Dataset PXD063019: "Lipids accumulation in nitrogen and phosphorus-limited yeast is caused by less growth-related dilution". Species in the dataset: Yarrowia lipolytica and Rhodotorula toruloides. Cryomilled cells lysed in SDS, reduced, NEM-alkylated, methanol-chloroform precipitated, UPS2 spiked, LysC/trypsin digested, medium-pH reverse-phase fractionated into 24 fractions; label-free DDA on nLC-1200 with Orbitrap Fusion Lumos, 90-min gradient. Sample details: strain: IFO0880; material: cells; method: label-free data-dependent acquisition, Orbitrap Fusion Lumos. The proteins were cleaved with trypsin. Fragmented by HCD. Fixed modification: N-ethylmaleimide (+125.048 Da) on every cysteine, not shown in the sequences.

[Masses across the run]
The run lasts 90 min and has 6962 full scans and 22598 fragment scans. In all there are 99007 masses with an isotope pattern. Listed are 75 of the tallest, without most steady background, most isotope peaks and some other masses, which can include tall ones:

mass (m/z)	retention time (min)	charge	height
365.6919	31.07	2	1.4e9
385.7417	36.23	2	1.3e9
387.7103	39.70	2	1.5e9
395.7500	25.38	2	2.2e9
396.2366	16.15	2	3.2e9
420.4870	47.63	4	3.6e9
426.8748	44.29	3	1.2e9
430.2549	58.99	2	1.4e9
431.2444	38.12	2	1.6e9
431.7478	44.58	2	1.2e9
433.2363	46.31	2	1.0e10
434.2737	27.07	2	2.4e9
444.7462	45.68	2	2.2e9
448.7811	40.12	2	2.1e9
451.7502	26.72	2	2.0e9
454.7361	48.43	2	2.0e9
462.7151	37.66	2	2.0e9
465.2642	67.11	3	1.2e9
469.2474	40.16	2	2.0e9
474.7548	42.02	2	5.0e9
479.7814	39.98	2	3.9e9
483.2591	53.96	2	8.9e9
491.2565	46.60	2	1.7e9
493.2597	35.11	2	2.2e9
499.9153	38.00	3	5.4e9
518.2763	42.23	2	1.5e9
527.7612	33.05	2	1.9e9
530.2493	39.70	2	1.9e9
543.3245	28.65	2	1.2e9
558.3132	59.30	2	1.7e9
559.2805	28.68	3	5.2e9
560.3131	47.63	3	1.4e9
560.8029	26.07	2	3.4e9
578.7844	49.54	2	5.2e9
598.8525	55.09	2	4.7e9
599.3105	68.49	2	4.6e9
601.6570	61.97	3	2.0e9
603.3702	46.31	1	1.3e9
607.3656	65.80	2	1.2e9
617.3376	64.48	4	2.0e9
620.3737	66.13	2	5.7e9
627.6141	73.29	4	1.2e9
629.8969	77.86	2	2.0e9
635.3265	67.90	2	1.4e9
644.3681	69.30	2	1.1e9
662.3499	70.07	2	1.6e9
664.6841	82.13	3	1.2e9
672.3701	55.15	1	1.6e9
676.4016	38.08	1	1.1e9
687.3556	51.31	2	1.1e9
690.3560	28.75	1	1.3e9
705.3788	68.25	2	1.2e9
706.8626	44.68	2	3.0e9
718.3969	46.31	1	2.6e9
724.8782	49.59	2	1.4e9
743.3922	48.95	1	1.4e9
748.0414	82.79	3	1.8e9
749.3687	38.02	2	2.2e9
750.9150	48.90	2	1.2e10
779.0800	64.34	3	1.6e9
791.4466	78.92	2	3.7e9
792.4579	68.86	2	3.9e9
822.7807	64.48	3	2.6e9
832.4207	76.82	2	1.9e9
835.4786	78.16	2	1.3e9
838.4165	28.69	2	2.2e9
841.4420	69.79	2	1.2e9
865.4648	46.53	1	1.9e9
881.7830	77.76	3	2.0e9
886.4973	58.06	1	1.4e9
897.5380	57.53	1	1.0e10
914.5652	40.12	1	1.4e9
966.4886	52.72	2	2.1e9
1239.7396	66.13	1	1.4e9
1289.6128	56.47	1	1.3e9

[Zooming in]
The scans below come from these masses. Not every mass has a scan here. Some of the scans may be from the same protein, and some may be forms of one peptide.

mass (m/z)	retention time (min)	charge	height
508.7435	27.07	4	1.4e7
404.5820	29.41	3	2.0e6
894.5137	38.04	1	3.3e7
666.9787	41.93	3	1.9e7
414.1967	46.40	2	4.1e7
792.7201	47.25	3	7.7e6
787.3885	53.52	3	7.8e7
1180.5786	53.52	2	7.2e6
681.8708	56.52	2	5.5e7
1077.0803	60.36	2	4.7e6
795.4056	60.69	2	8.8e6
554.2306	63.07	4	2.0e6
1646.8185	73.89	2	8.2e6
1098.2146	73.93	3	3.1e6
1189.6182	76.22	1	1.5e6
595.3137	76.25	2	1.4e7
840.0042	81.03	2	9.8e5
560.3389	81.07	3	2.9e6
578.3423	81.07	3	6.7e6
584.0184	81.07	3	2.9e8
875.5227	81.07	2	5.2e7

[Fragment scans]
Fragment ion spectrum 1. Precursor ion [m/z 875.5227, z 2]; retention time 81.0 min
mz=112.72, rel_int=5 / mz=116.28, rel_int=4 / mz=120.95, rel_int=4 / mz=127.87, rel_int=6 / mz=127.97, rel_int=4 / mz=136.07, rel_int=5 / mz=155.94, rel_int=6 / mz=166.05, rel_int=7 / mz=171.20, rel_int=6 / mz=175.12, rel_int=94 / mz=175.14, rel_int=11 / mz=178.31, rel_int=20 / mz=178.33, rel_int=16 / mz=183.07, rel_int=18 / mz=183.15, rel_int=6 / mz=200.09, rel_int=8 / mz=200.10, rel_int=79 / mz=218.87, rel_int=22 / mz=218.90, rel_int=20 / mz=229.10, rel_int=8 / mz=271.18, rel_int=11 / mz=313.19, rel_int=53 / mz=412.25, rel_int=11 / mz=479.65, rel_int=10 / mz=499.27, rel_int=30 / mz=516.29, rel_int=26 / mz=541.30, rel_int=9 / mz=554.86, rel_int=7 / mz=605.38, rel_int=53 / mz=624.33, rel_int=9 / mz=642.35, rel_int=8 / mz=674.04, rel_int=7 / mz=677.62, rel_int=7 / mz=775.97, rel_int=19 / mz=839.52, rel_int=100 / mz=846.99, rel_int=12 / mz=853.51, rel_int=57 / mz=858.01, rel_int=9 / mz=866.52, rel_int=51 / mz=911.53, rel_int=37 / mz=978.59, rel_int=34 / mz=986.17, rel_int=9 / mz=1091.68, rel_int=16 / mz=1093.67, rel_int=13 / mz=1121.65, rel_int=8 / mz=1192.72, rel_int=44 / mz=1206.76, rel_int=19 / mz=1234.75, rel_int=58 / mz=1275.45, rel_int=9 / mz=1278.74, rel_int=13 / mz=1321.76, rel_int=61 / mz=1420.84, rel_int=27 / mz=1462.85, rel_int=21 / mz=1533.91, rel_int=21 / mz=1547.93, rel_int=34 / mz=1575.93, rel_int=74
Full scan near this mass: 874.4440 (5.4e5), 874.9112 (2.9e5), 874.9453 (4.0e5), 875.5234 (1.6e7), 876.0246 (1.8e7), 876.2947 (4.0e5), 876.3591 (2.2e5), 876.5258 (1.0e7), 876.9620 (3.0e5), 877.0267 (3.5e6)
Candidate peptides:
* AQLVETIRPILPMIR	confident, 99%
Source protein: FGENESH: predicted gene_6.231 protein (FGENESH: predicted gene_6.231, A0A0K3CET5)
Peak labels: y1 (175.12); b2-NH3 (183.07); b2 (200.10); y2-NH3 (271.18); b3 (313.19); b4 (412.25); y4-NH3 (499.27); y4 (516.29); b5 (541.30); y9 2+ (554.86); y10 2+ (605.38); b6-H2O (624.33); b6 (642.35); y13 2+ (775.97); y7 (839.52); precursor-H2O 2+ (866.52); b8 (911.53); y8-NH3 (978.59); y9-NH3 (1091.68); a10 (1093.67); b10 (1121.65); y10-NH3 (1192.72); a11 (1206.76); b11 (1234.75); y11-NH3 (1321.76); y12-NH3 (1420.84); b13 (1462.85); y13-NH3 (1533.91); a14 (1547.93); b14 (1575.93)

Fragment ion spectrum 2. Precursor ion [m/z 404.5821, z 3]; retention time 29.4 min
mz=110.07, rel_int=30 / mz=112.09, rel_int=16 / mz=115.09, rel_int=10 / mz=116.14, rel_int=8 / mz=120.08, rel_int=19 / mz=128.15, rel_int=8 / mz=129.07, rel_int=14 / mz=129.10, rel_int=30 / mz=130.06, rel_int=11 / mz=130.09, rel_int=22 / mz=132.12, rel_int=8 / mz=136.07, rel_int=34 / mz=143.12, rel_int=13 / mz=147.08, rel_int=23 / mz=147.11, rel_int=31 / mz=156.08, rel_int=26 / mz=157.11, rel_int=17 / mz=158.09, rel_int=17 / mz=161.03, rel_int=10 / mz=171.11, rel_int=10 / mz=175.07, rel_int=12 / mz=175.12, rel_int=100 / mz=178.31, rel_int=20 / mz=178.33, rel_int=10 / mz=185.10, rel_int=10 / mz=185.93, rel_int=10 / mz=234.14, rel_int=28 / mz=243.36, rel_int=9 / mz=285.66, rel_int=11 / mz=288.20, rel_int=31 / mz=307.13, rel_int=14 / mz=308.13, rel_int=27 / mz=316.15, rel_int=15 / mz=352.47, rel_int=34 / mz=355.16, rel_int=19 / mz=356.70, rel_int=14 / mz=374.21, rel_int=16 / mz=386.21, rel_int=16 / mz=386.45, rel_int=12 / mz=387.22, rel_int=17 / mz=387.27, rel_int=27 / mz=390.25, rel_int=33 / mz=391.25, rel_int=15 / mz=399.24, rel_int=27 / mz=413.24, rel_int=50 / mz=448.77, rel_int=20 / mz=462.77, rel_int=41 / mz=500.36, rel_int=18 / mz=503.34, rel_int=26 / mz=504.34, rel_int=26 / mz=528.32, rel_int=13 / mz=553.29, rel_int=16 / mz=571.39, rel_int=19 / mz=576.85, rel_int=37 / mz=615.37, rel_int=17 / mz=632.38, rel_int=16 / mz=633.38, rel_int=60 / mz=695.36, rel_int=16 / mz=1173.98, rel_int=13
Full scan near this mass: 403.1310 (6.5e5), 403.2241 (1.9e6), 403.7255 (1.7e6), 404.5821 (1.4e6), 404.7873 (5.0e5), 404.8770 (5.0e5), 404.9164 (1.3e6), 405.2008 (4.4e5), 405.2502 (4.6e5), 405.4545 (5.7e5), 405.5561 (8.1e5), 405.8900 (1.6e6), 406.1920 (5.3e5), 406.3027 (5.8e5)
Candidate peptides:
* RRAGEAALVLR	confident, 99%
Source protein: RSC complex subunit Rsc9 (AAT19DRAFT_14188, A0A2T0AB17)
Peak labels: immonium R-NH3 (112.09); b2 2+ (157.11); y1-NH3 (158.09); y1 (175.12); b5 2+ (285.66); y2 (288.20); b7 2+ (356.70); y3 (387.27); b8 2+ (413.24); b9 2+ (462.77); y4 (500.36); y10 2+ (528.32); b5-NH3 (553.29); y5 (571.39); b7-NH3 (695.36)

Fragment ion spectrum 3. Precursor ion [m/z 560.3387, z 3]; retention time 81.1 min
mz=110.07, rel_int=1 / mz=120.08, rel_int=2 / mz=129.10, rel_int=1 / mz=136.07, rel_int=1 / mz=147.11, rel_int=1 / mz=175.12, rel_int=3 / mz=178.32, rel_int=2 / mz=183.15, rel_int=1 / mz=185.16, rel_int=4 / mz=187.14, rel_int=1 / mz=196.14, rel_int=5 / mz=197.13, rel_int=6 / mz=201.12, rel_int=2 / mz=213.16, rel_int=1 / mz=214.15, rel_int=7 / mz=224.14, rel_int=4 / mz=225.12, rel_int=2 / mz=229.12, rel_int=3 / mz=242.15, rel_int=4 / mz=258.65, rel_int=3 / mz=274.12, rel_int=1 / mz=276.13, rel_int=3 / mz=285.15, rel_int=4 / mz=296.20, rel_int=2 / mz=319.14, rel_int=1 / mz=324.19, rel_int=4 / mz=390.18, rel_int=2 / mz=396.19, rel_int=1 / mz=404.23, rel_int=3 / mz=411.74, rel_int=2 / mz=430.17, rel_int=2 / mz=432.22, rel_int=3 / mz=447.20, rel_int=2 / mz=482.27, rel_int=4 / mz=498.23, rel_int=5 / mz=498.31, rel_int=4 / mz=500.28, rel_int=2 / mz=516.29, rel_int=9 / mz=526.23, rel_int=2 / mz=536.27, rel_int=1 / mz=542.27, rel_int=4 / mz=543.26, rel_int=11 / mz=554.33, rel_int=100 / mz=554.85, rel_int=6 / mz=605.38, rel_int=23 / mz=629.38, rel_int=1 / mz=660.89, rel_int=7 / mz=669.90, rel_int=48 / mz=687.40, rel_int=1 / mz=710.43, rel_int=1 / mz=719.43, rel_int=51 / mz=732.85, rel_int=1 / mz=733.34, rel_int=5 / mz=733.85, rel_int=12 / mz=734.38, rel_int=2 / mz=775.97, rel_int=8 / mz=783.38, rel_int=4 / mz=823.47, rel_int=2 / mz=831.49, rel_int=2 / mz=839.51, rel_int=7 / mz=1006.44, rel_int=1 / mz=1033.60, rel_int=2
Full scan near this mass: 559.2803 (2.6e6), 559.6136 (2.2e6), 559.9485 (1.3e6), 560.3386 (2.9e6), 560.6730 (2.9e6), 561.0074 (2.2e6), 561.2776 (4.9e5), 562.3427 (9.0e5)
Compared with scan 1, this peptide measures about 71.04 Da lighter. The two peak together, so the shorter may have broken off the longer in the ion source. Recurring here: that scan's y1, y4, y7, y9 2+, y10 2+ and y13 2+. Shifted by that mass: scan 1's b3 to 242.15 (b2 here).
Candidate peptides:
* QLVETIRPILPMIR	confident, 99%
Source protein: FGENESH: predicted gene_6.231 protein (FGENESH: predicted gene_6.231, A0A0K3CET5)
Peak labels: y1 (175.12); int LV-CO (185.16); int VE-CO (201.12); int LV (213.16); a2 (214.15); b2-H2O (224.14); b2-NH3 (225.12); int VE (229.12); b2 (242.15); y4 2+ (258.65); b3-NH3 (324.19); b7-H2O 2+ (411.74); y8 2+ (498.31); int ETIR (500.28); y4 (516.29); precursor-H2O 3+ (554.33); y9 2+ (554.85); y10 2+ (605.38); y5 (629.38); y11-H2O 2+ (660.89); y11 2+ (669.90); b12-H2O 2+ (687.40); y12-H2O 2+ (710.43); y12 2+ (719.43); y13 2+ (775.97); y7 (839.51); b9-NH3 (1033.60)

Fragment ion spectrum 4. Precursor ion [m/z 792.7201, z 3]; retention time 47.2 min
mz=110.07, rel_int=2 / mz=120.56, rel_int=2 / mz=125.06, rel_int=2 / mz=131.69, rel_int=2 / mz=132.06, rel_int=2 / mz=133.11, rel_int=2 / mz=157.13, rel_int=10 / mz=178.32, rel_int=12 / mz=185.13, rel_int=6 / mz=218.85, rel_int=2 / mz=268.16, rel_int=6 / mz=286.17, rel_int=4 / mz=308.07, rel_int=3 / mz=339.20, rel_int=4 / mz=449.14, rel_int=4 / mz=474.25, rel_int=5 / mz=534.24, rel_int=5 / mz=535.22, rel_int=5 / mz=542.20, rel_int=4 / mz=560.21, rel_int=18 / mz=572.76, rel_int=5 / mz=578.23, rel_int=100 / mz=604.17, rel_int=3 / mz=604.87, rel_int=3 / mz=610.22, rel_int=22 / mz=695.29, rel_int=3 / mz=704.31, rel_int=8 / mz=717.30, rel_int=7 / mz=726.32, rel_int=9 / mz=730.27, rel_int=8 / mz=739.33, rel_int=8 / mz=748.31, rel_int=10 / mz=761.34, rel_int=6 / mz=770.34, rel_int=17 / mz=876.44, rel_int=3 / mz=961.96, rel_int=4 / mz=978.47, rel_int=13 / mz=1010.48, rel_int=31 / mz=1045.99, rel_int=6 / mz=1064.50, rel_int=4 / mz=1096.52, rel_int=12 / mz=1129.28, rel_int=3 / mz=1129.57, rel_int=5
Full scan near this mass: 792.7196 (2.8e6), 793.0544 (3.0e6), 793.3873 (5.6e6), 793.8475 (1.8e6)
Candidate peptides:
* AITAPYDRPM[Oxidation]EPAAGISSEEVR	possible, 60%
* other	possible, 40%
Source protein: RHTO0S20e01376g1_1 (RHTO0S_20e01376g, A0A061BFQ0), if the peptide is right
Peak labels: a2 (157.13); b2 (185.13); b3-H2O (268.16); b3 (286.17); b4-H2O (339.20); y8 (876.44); y17 2+ (961.96); b19-H2O 2+ (978.47); y18 2+ (1010.48); y19 2+ (1045.99); y20 2+ (1096.52)

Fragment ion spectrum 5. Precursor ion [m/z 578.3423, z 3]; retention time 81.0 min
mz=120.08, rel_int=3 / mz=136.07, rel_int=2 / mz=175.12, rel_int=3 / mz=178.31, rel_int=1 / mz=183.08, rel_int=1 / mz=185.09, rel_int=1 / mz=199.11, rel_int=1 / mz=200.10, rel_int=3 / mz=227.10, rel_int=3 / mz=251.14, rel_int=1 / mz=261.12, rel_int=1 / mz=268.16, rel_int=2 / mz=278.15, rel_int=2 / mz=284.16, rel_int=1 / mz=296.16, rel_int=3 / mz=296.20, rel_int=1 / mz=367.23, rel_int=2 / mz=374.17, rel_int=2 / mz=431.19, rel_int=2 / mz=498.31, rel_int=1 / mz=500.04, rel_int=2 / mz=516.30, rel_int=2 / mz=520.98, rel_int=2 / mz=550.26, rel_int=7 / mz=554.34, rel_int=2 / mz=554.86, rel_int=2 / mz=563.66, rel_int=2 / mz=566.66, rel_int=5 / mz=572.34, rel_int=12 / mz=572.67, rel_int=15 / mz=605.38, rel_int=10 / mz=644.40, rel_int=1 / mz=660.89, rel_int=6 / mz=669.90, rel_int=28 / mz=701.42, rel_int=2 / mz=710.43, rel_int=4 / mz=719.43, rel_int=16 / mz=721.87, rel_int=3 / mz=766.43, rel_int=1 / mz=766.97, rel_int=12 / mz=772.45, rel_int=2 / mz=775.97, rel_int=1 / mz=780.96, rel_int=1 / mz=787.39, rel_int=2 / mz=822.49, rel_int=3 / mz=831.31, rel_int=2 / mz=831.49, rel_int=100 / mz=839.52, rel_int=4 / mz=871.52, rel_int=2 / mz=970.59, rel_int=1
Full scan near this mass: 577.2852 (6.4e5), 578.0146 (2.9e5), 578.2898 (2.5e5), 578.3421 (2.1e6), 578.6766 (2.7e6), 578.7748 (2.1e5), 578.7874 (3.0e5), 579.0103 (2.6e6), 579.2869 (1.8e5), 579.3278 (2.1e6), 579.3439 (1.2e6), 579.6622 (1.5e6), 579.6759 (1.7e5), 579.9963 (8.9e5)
Compared with scan 1, this peptide measures about 17.03 Da lighter. The peaks in common include that scan's y1, y4, y7, y9 2+, y10 2+ and y13 2+. Shifted by that mass: that scan's b2 to 183.08, b3 to 296.16.
Candidate peptides:
* AQ[Ammonia-loss]LVETIRPILPMIR	likely, 70%
* other	unlikely, 30%
Source protein: FGENESH: predicted gene_6.231 protein (FGENESH: predicted gene_6.231, A0A0K3CET5), if the peptide is right
Peak labels: y1 (175.12); b2 (183.08); a3 (268.16); b3-H2O (278.15); b3 (296.16); y8 2+ (498.31); y4 (516.30); y9 2+ (554.86); precursor-H2O 3+ (572.34); precursor-NH3 3+ (572.67); y10 2+ (605.38); y11-H2O 2+ (660.89); y11 2+ (669.90); y12-H2O 2+ (710.43); y12 2+ (719.43); y13-H2O 2+ (766.97); y13 2+ (775.97); y7-NH3 (822.49); y14 2+ (831.49); y7 (839.52)

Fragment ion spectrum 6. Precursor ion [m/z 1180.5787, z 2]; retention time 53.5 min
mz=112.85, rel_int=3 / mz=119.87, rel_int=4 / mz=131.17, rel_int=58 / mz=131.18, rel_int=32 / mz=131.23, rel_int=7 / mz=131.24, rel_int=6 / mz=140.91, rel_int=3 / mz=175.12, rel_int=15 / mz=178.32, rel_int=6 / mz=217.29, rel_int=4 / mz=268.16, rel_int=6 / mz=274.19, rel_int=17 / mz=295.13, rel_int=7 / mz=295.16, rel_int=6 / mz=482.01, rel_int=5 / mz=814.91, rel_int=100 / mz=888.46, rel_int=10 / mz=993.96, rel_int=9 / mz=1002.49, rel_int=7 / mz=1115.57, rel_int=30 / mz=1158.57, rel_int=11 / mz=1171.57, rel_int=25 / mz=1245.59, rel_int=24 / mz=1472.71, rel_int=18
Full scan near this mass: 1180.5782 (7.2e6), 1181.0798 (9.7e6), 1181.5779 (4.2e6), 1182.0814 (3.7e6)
Candidate peptides:
* AITAPYDRPMEPAAGISSEEVR	probable, 90%
Source protein: RHTO0S20e01376g1_1 (RHTO0S_20e01376g, A0A061BFQ0)
Peak labels: y1 (175.12); b3-H2O (268.16); y2 (274.19); y15 2+ (814.91); b8 (888.46); y18-NH3 2+ (993.96); y18 2+ (1002.49); y11 (1115.57); precursor-H2O 2+ (1171.57); b11 (1245.59); y14 (1472.71)

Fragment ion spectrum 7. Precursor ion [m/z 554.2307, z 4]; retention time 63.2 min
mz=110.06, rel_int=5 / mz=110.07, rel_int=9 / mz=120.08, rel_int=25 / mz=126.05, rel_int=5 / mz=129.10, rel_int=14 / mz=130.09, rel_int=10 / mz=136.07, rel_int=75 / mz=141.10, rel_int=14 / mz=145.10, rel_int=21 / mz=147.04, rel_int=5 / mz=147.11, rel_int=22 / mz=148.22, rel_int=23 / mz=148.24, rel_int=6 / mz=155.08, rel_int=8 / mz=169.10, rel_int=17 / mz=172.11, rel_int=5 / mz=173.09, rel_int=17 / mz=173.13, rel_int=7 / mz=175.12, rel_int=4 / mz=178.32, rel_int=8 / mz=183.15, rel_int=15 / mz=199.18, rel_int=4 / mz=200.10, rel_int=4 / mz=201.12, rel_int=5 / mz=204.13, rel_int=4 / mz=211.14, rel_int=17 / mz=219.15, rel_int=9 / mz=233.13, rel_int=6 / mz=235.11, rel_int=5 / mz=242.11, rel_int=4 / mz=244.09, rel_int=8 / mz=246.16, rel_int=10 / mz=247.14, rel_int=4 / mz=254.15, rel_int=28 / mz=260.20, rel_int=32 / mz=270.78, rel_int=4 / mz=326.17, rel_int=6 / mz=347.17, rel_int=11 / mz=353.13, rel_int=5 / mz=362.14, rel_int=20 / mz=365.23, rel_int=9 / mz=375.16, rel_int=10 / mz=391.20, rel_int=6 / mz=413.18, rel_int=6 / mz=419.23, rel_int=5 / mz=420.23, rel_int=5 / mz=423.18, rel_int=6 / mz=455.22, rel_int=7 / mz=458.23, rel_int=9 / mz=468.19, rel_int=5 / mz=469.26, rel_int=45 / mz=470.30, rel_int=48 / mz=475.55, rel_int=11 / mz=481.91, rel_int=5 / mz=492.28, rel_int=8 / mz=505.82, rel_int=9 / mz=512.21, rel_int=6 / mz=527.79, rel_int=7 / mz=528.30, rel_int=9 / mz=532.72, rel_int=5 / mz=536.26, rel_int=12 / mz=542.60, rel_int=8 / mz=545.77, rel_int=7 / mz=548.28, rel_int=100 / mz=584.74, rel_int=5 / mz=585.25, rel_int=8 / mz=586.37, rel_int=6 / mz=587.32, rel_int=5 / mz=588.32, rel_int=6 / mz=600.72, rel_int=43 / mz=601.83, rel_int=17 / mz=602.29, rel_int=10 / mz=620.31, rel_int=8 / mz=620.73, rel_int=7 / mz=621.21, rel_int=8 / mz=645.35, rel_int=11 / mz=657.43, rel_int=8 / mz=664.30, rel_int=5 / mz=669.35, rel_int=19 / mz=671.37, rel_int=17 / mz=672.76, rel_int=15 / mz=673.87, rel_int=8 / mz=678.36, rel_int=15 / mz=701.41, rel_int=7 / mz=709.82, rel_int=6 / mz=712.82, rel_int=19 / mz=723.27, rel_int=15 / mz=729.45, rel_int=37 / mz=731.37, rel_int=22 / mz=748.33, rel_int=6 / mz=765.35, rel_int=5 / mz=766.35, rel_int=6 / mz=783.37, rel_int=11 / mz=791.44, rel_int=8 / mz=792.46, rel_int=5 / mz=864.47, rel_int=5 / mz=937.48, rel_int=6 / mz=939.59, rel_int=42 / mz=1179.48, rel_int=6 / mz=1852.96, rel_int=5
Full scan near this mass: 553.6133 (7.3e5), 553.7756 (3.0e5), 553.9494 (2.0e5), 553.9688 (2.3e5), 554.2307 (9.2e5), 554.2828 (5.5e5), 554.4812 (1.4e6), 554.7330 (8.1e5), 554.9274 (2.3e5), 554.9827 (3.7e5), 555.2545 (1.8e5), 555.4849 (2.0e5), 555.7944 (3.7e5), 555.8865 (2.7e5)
Candidate peptides: no confident match

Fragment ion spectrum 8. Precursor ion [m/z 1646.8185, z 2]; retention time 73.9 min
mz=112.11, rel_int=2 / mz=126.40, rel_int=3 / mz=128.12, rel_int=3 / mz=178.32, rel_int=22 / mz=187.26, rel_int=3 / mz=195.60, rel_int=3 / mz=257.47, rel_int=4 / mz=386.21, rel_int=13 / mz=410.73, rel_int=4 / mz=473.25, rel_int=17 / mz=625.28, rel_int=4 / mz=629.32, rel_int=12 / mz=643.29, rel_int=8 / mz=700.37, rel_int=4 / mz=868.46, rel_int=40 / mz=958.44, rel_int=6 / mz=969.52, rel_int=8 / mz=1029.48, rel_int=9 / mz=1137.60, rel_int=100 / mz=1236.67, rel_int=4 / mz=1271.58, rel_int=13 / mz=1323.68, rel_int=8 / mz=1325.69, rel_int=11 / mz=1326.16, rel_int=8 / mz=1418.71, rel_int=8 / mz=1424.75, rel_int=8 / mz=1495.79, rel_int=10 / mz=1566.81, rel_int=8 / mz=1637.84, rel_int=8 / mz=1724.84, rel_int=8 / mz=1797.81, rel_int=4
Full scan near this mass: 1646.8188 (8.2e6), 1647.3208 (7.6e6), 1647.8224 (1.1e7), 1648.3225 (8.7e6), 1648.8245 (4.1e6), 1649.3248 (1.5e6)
Candidate peptides:
* AGAAGEWPAFAGGQPTVSAAATSVPATPAAGVSPGGR	probable, 90%
Source protein: FGENESH: predicted gene_6.231 protein (FGENESH: predicted gene_6.231, A0A0K3CET5)
Peak labels: y4 (386.21); y5 (473.25); b7-H2O (625.28); b7 (643.29); y8 (700.37); y10 (868.46); b10 (958.44); y11 (969.52); b11 (1029.48); y13 (1137.60); y14 (1236.67); b14 (1271.58); y15 (1323.68); y30 2+ (1325.69); y31 2+ (1418.71); y16 (1424.75); y17 (1495.79); y18 (1566.81); y19 (1637.84)

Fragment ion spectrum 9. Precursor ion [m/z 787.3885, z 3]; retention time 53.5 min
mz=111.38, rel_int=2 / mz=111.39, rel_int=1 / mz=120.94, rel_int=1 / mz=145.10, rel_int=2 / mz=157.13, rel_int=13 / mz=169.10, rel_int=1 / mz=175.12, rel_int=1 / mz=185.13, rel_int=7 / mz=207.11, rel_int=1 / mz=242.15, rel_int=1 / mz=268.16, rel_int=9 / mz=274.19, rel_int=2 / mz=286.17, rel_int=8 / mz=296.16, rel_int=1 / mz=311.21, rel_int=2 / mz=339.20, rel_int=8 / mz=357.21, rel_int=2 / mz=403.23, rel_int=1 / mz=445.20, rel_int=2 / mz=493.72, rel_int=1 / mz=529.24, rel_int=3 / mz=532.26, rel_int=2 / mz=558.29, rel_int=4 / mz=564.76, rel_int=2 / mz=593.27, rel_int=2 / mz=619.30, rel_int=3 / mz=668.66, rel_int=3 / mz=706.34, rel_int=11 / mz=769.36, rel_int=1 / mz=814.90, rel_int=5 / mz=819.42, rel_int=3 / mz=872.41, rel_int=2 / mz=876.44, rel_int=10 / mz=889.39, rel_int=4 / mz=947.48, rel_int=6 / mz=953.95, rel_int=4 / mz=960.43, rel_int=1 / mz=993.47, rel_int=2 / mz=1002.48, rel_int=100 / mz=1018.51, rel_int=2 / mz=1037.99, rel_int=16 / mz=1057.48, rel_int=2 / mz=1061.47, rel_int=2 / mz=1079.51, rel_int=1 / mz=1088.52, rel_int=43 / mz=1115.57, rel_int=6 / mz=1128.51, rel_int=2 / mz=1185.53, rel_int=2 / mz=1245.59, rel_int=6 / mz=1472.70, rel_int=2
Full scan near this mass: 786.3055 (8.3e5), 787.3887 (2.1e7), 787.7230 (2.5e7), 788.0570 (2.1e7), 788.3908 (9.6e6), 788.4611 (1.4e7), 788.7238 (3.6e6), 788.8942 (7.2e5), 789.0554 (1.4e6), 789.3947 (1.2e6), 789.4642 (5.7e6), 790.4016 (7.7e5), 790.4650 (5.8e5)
Same neutral mass as scan 6, in a different charge state and at about the same time. Shared peaks include scan 6's b11, y1, y2, y11, y14, y15 2+ and y18 2+.
Candidate peptides:
* AITAPYDRPMEPAAGISSEEVR	confident, 99%
Source protein: RHTO0S20e01376g1_1 (RHTO0S_20e01376g, A0A061BFQ0)
Peak labels: a2 (157.13); int AP (169.10); y1 (175.12); b2 (185.13); int AGI (242.15); b3-H2O (268.16); y2 (274.19); b3 (286.17); b4-H2O (339.20); b4 (357.21); y3 (403.23); y11 2+ (558.29); y5 (619.30); y6 (706.34); y15 2+ (814.90); y7 (819.42); y16 2+ (872.41); y8 (876.44); y9 (947.48); y17 2+ (953.95); y18-H2O 2+ (993.47); y18 2+ (1002.48); y10 (1018.51); y19 2+ (1037.99); y20-H2O 2+ (1079.51); y20 2+ (1088.52); y11 (1115.57); b11 (1245.59); y14 (1472.70)

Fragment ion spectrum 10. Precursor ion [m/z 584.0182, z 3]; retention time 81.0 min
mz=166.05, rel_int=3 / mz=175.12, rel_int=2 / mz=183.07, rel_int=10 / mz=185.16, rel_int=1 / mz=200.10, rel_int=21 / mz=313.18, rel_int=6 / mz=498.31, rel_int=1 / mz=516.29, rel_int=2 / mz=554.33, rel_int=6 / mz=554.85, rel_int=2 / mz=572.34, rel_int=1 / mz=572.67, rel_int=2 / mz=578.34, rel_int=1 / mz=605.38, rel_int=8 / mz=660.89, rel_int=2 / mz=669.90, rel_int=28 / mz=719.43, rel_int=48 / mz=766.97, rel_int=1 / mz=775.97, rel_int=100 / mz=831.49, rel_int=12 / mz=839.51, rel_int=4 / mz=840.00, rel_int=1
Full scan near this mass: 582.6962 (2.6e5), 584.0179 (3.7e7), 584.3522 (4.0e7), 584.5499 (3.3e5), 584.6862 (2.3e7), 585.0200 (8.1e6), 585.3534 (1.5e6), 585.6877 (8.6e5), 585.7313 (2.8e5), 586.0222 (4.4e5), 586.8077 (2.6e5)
Same neutral mass as scan 1, at another charge and at about the same time. Recurring here: that scan's b2, b3, y1, y4, y7, y9 2+, y10 2+ and y13 2+.
Candidate peptides:
* AQLVETIRPILPMIR	confident, 99%
Source protein: FGENESH: predicted gene_6.231 protein (FGENESH: predicted gene_6.231, A0A0K3CET5)
Peak labels: y1 (175.12); b2-NH3 (183.07); b2 (200.10); b3 (313.18); y8 2+ (498.31); y4 (516.29); y9 2+ (554.85); precursor-NH3 3+ (578.34); y10 2+ (605.38); y11-H2O 2+ (660.89); y11 2+ (669.90); y12 2+ (719.43); y13-H2O 2+ (766.97); y13 2+ (775.97); y14-NH3 2+ (831.49); y7 (839.51); y14 2+ (840.00)

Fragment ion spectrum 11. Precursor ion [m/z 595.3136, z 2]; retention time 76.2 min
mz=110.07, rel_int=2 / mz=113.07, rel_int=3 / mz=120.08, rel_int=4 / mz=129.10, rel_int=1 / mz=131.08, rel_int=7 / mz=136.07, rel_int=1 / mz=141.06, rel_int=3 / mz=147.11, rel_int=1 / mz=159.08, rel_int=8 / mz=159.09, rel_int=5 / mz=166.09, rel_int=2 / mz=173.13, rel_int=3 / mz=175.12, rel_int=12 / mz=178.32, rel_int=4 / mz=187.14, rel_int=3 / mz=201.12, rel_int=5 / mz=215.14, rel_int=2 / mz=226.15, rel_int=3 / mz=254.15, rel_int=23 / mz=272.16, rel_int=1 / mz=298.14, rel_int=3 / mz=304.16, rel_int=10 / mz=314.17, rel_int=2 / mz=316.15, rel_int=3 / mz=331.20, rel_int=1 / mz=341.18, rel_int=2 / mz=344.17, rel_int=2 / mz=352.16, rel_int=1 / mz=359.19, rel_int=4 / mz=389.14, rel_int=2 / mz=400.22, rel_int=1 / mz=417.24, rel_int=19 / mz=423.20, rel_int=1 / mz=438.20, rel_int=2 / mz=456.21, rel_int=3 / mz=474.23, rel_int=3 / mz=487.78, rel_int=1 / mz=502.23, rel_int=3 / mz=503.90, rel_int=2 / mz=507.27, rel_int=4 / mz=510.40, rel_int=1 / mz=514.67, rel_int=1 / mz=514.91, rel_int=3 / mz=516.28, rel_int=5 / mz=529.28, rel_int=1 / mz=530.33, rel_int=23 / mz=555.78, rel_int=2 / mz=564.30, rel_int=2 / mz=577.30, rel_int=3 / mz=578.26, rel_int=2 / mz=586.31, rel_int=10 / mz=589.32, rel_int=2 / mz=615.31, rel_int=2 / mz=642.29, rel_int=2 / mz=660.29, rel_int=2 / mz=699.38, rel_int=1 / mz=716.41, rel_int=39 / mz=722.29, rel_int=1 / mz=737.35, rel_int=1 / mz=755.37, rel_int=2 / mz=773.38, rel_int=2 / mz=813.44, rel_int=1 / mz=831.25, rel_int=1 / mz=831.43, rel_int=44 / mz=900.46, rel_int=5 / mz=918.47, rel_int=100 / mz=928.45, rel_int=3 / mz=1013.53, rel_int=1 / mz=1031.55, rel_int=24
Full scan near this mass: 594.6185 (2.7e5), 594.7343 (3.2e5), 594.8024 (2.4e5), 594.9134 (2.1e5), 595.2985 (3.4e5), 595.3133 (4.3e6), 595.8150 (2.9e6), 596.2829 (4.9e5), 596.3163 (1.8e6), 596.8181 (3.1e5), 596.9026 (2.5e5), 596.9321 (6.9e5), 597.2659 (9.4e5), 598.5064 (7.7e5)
Candidate peptides:
* GTLSDWLLER	confident, 99%
Source protein: Adenylate kinase-domain containing protein (FGENESH: predicted gene_7.30, A0A0K3CDK3)
Peak labels: a2 (131.08); b2-H2O (141.06); b2 (159.08); immonium W (159.09); int LS-CO (173.13); y1 (175.12); int TL-CO (187.14); int LS (201.12); int TL (215.14); b3-H2O (254.15); b3 (272.16); int LSD-H2O (298.14); y2 (304.16); int LSD (316.15); a4 (331.20); b4-H2O (341.18); b4 (359.19); int SDW (389.14); y3-NH3 (400.22); y3 (417.24); b5-H2O (456.21); int LSDW (502.23); y8-H2O 2+ (507.27); y8 2+ (516.28); y4 (530.33); precursor-H2O 2+ (586.31); b6-H2O (642.29); b6 (660.29); y5-NH3 (699.38); y5 (716.41); b7-H2O (755.37); b7 (773.38); y6 (831.43); y7-H2O (900.46); y7 (918.47); y8-H2O (1013.53); y8 (1031.55)

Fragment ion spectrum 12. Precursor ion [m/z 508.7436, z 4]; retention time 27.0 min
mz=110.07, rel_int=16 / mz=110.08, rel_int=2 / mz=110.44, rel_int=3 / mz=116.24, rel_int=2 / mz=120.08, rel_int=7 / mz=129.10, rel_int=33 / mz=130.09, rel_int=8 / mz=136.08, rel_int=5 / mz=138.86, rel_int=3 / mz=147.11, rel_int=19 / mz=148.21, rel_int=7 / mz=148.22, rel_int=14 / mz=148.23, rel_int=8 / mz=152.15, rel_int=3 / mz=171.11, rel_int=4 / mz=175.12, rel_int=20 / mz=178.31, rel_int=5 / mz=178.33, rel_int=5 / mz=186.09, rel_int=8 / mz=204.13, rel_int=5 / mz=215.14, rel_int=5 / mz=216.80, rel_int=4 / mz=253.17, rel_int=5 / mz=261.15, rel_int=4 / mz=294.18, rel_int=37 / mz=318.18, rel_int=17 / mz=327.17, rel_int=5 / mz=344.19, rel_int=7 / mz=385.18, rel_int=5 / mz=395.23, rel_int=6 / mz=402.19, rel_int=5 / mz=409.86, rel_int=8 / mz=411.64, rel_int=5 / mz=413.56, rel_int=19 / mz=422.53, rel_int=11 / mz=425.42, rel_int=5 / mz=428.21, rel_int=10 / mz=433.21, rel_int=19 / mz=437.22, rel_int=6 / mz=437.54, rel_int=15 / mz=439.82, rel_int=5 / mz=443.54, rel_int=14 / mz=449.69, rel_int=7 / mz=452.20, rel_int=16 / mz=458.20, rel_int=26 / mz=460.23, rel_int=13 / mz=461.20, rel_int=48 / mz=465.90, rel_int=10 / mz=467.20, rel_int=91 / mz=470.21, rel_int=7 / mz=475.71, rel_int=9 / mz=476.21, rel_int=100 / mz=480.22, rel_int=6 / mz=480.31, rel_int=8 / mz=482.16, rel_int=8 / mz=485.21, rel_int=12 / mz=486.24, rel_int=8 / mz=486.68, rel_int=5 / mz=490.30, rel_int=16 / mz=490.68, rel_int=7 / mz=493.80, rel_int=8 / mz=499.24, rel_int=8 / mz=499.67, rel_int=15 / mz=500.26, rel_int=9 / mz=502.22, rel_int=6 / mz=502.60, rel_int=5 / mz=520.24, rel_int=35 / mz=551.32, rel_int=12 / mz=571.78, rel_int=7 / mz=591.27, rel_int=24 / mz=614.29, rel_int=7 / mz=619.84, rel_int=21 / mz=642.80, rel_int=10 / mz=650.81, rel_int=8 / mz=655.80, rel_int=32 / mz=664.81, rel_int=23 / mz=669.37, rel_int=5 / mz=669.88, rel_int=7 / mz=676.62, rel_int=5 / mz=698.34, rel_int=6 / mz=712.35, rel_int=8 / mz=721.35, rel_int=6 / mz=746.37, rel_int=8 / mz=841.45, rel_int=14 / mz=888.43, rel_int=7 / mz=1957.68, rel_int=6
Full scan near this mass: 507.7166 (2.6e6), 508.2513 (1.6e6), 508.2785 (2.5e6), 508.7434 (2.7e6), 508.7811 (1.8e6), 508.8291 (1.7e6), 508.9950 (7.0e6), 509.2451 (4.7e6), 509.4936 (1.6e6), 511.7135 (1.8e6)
Candidate peptides: unknown

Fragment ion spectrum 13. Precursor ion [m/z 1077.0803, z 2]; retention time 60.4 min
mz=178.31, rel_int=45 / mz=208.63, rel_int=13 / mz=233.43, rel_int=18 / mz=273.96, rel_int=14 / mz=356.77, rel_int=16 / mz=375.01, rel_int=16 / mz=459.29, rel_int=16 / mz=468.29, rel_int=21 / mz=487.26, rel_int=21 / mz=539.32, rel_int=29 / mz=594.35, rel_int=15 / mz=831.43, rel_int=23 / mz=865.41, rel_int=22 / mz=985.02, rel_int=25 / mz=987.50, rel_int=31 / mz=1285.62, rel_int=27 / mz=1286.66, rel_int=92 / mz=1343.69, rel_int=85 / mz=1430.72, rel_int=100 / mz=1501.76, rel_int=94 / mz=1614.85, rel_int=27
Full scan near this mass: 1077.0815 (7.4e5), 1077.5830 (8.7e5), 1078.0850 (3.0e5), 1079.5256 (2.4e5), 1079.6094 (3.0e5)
Candidate peptides:
* IAPVSAIASGPTTGASTAIAGSPR	probable, 90%
Source protein: non-specific serine/threonine protein kinase (FGENESH: predicted gene_3.508, A0A0K3CG73)
Peak labels: b5 (468.29); y5 (487.26); b6 (539.32); y22 2+ (985.02); y14 (1286.66); y15 (1343.69); y16 (1430.72); y17 (1501.76); y18 (1614.85)

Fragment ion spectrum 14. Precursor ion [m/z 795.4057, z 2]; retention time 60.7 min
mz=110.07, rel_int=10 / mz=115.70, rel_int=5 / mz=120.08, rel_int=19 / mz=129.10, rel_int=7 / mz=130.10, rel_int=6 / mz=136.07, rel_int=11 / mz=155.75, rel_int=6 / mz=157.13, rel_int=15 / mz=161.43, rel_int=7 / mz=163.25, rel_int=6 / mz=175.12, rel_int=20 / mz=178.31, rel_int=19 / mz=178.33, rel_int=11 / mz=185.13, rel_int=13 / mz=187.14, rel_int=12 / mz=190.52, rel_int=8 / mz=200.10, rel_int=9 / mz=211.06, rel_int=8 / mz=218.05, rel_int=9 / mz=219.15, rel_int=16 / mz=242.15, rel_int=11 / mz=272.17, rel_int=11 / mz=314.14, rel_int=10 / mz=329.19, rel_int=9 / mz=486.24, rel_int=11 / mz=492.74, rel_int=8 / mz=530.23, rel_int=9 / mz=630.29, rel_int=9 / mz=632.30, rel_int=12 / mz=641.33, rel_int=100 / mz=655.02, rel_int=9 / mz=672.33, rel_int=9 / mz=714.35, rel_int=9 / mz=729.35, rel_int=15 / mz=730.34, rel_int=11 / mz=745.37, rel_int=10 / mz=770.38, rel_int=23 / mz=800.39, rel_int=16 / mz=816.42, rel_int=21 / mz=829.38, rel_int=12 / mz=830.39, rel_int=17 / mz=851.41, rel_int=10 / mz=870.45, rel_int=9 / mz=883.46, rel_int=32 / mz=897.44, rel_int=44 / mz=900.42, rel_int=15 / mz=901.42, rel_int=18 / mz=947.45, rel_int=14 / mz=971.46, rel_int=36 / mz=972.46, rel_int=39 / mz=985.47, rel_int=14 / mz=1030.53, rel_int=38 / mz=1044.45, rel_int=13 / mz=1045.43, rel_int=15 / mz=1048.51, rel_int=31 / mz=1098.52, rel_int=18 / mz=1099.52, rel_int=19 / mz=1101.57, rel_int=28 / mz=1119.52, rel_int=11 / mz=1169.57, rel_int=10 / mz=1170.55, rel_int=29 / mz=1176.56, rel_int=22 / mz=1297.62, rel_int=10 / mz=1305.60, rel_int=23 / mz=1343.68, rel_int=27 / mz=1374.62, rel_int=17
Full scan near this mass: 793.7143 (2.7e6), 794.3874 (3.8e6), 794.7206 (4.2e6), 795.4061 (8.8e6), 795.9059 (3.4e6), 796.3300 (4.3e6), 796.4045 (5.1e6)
Candidate peptides:
* VFGGQAFLEPGPTNR	confident, 99%
Source protein: RSC complex subunit Rsc9 (AAT19DRAFT_14188, A0A2T0AB17)
Peak labels: immonium F (120.08); y1 (175.12); a2 (219.15); int GGQA (314.14); y6 (641.33); y13 2+ (672.33); y7 (770.38); y8 (883.46); y9 (1030.53); y10 (1101.57); y13 (1343.68)

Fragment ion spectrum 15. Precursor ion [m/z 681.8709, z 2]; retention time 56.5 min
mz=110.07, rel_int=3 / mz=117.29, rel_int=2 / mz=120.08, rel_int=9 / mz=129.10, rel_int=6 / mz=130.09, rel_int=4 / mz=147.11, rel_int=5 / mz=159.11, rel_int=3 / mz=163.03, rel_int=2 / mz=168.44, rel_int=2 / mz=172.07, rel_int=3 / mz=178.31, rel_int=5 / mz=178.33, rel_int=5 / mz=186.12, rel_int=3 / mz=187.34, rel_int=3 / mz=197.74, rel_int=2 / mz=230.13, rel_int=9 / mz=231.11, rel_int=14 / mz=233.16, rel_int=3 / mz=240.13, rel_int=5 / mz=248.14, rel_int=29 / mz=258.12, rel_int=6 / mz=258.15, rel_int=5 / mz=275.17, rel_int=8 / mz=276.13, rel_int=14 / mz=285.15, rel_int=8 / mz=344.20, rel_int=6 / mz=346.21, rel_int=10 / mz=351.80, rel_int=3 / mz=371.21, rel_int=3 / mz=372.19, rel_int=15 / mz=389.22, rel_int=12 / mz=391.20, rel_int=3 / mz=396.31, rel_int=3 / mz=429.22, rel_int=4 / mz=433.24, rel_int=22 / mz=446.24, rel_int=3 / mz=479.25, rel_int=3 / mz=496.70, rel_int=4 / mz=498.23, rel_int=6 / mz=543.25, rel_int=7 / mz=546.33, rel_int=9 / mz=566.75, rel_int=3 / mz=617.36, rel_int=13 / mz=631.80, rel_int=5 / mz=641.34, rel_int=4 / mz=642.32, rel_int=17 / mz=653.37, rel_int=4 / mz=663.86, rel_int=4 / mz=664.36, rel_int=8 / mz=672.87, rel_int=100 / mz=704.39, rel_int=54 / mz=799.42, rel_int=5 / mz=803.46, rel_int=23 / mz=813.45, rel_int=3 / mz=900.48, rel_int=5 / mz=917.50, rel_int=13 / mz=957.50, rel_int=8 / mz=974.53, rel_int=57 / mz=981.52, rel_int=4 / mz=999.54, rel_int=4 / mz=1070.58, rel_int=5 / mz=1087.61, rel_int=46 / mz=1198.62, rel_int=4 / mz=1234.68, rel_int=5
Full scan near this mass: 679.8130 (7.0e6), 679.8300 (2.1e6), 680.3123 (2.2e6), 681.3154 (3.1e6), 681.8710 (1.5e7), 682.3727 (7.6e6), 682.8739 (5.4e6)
Candidate peptides:
* QFLGNVSALSAQK	confident, 99%
Source protein: FGENESH: predicted gene_6.231 protein (FGENESH: predicted gene_6.231, A0A0K3CET5)
Peak labels: immonium F (120.08); y1-H2O (129.10); y1-NH3 (130.09); y1 (147.11); int GN (172.07); a2 (248.14); b2-H2O (258.12); y2-NH3 (258.15); y2 (275.17); b2 (276.13); int LGN (285.15); y3 (346.21); b3-H2O (371.21); b3-NH3 (372.19); b3 (389.22); b4-NH3 (429.22); y4 (433.24); b4 (446.24); b5-NH3 (543.25); y5 (546.33); y6 (617.36); b6-H2O (641.34); b6-NH3 (642.32); precursor-H2O 2+ (672.87); y7 (704.39); b8-H2O (799.42); y8 (803.46); y9-NH3 (900.48); y9 (917.50); y10-NH3 (957.50); y10 (974.53); y11 (1087.61); b12-H2O (1198.62); y12 (1234.68)

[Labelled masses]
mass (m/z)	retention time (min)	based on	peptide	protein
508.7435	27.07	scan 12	no label	-
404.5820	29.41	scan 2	RRAGEAALVLR	RSC complex subunit Rsc9 (A0A2T0AB17)
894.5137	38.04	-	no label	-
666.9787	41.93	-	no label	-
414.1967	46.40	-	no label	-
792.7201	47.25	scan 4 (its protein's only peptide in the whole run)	AITAPYDRPM[Oxidation]EPAAGISSEEVR (uncertain)	RHTO0S20e01376g1_1 (A0A061BFQ0), if the peptide is right (rests on one peptide)
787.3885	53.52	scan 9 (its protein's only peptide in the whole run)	AITAPYDRPMEPAAGISSEEVR	RHTO0S20e01376g1_1 (A0A061BFQ0) (rests on one peptide)
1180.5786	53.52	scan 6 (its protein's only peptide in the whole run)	AITAPYDRPMEPAAGISSEEVR	RHTO0S20e01376g1_1 (A0A061BFQ0) (rests on one peptide)
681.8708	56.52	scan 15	QFLGNVSALSAQK	FGENESH: predicted gene_6.231 protein (A0A0K3CET5)
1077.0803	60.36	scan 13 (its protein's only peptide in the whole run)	IAPVSAIASGPTTGASTAIAGSPR	non-specific serine/threonine protein kinase (A0A0K3CG73) (rests on one peptide)
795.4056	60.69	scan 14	VFGGQAFLEPGPTNR	RSC complex subunit Rsc9 (A0A2T0AB17)
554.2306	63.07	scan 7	no label	-
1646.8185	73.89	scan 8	AGAAGEWPAFAGGQPTVSAAATSVPATPAAGVSPGGR	FGENESH: predicted gene_6.231 protein (A0A0K3CET5)
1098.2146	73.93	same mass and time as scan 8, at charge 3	AGAAGEWPAFAGGQPTVSAAATSVPATPAAGVSPGGR	FGENESH: predicted gene_6.231 protein (A0A0K3CET5)
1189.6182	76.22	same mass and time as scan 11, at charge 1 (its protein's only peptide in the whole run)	GTLSDWLLER	Adenylate kinase-domain containing protein (A0A0K3CDK3) (rests on one peptide)
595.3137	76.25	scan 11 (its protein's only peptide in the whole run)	GTLSDWLLER	Adenylate kinase-domain containing protein (A0A0K3CDK3) (rests on one peptide)
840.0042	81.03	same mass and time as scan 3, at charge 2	QLVETIRPILPMIR	FGENESH: predicted gene_6.231 protein (A0A0K3CET5)
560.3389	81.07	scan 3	QLVETIRPILPMIR	FGENESH: predicted gene_6.231 protein (A0A0K3CET5)
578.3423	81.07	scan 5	AQ[Ammonia-loss]LVETIRPILPMIR (uncertain)	FGENESH: predicted gene_6.231 protein (A0A0K3CET5), if the peptide is right
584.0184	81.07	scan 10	AQLVETIRPILPMIR	FGENESH: predicted gene_6.231 protein (A0A0K3CET5)
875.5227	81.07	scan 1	AQLVETIRPILPMIR	FGENESH: predicted gene_6.231 protein (A0A0K3CET5)

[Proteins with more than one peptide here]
- Scans 1, 3, 8, 10 and 15: 4 peptides of FGENESH: predicted gene_6.231 protein (FGENESH: predicted gene_6.231, A0A0K3CET5). These scans cover residues 260-296, 618-630 and 687-701 of its 858 residues. Scan 5 may belong here too.
- Scans 2 and 14: 2 peptides of RSC complex subunit Rsc9 (AAT19DRAFT_14188, A0A2T0AB17). These scans cover residues 51-65 and 144-154 of its 765 residues.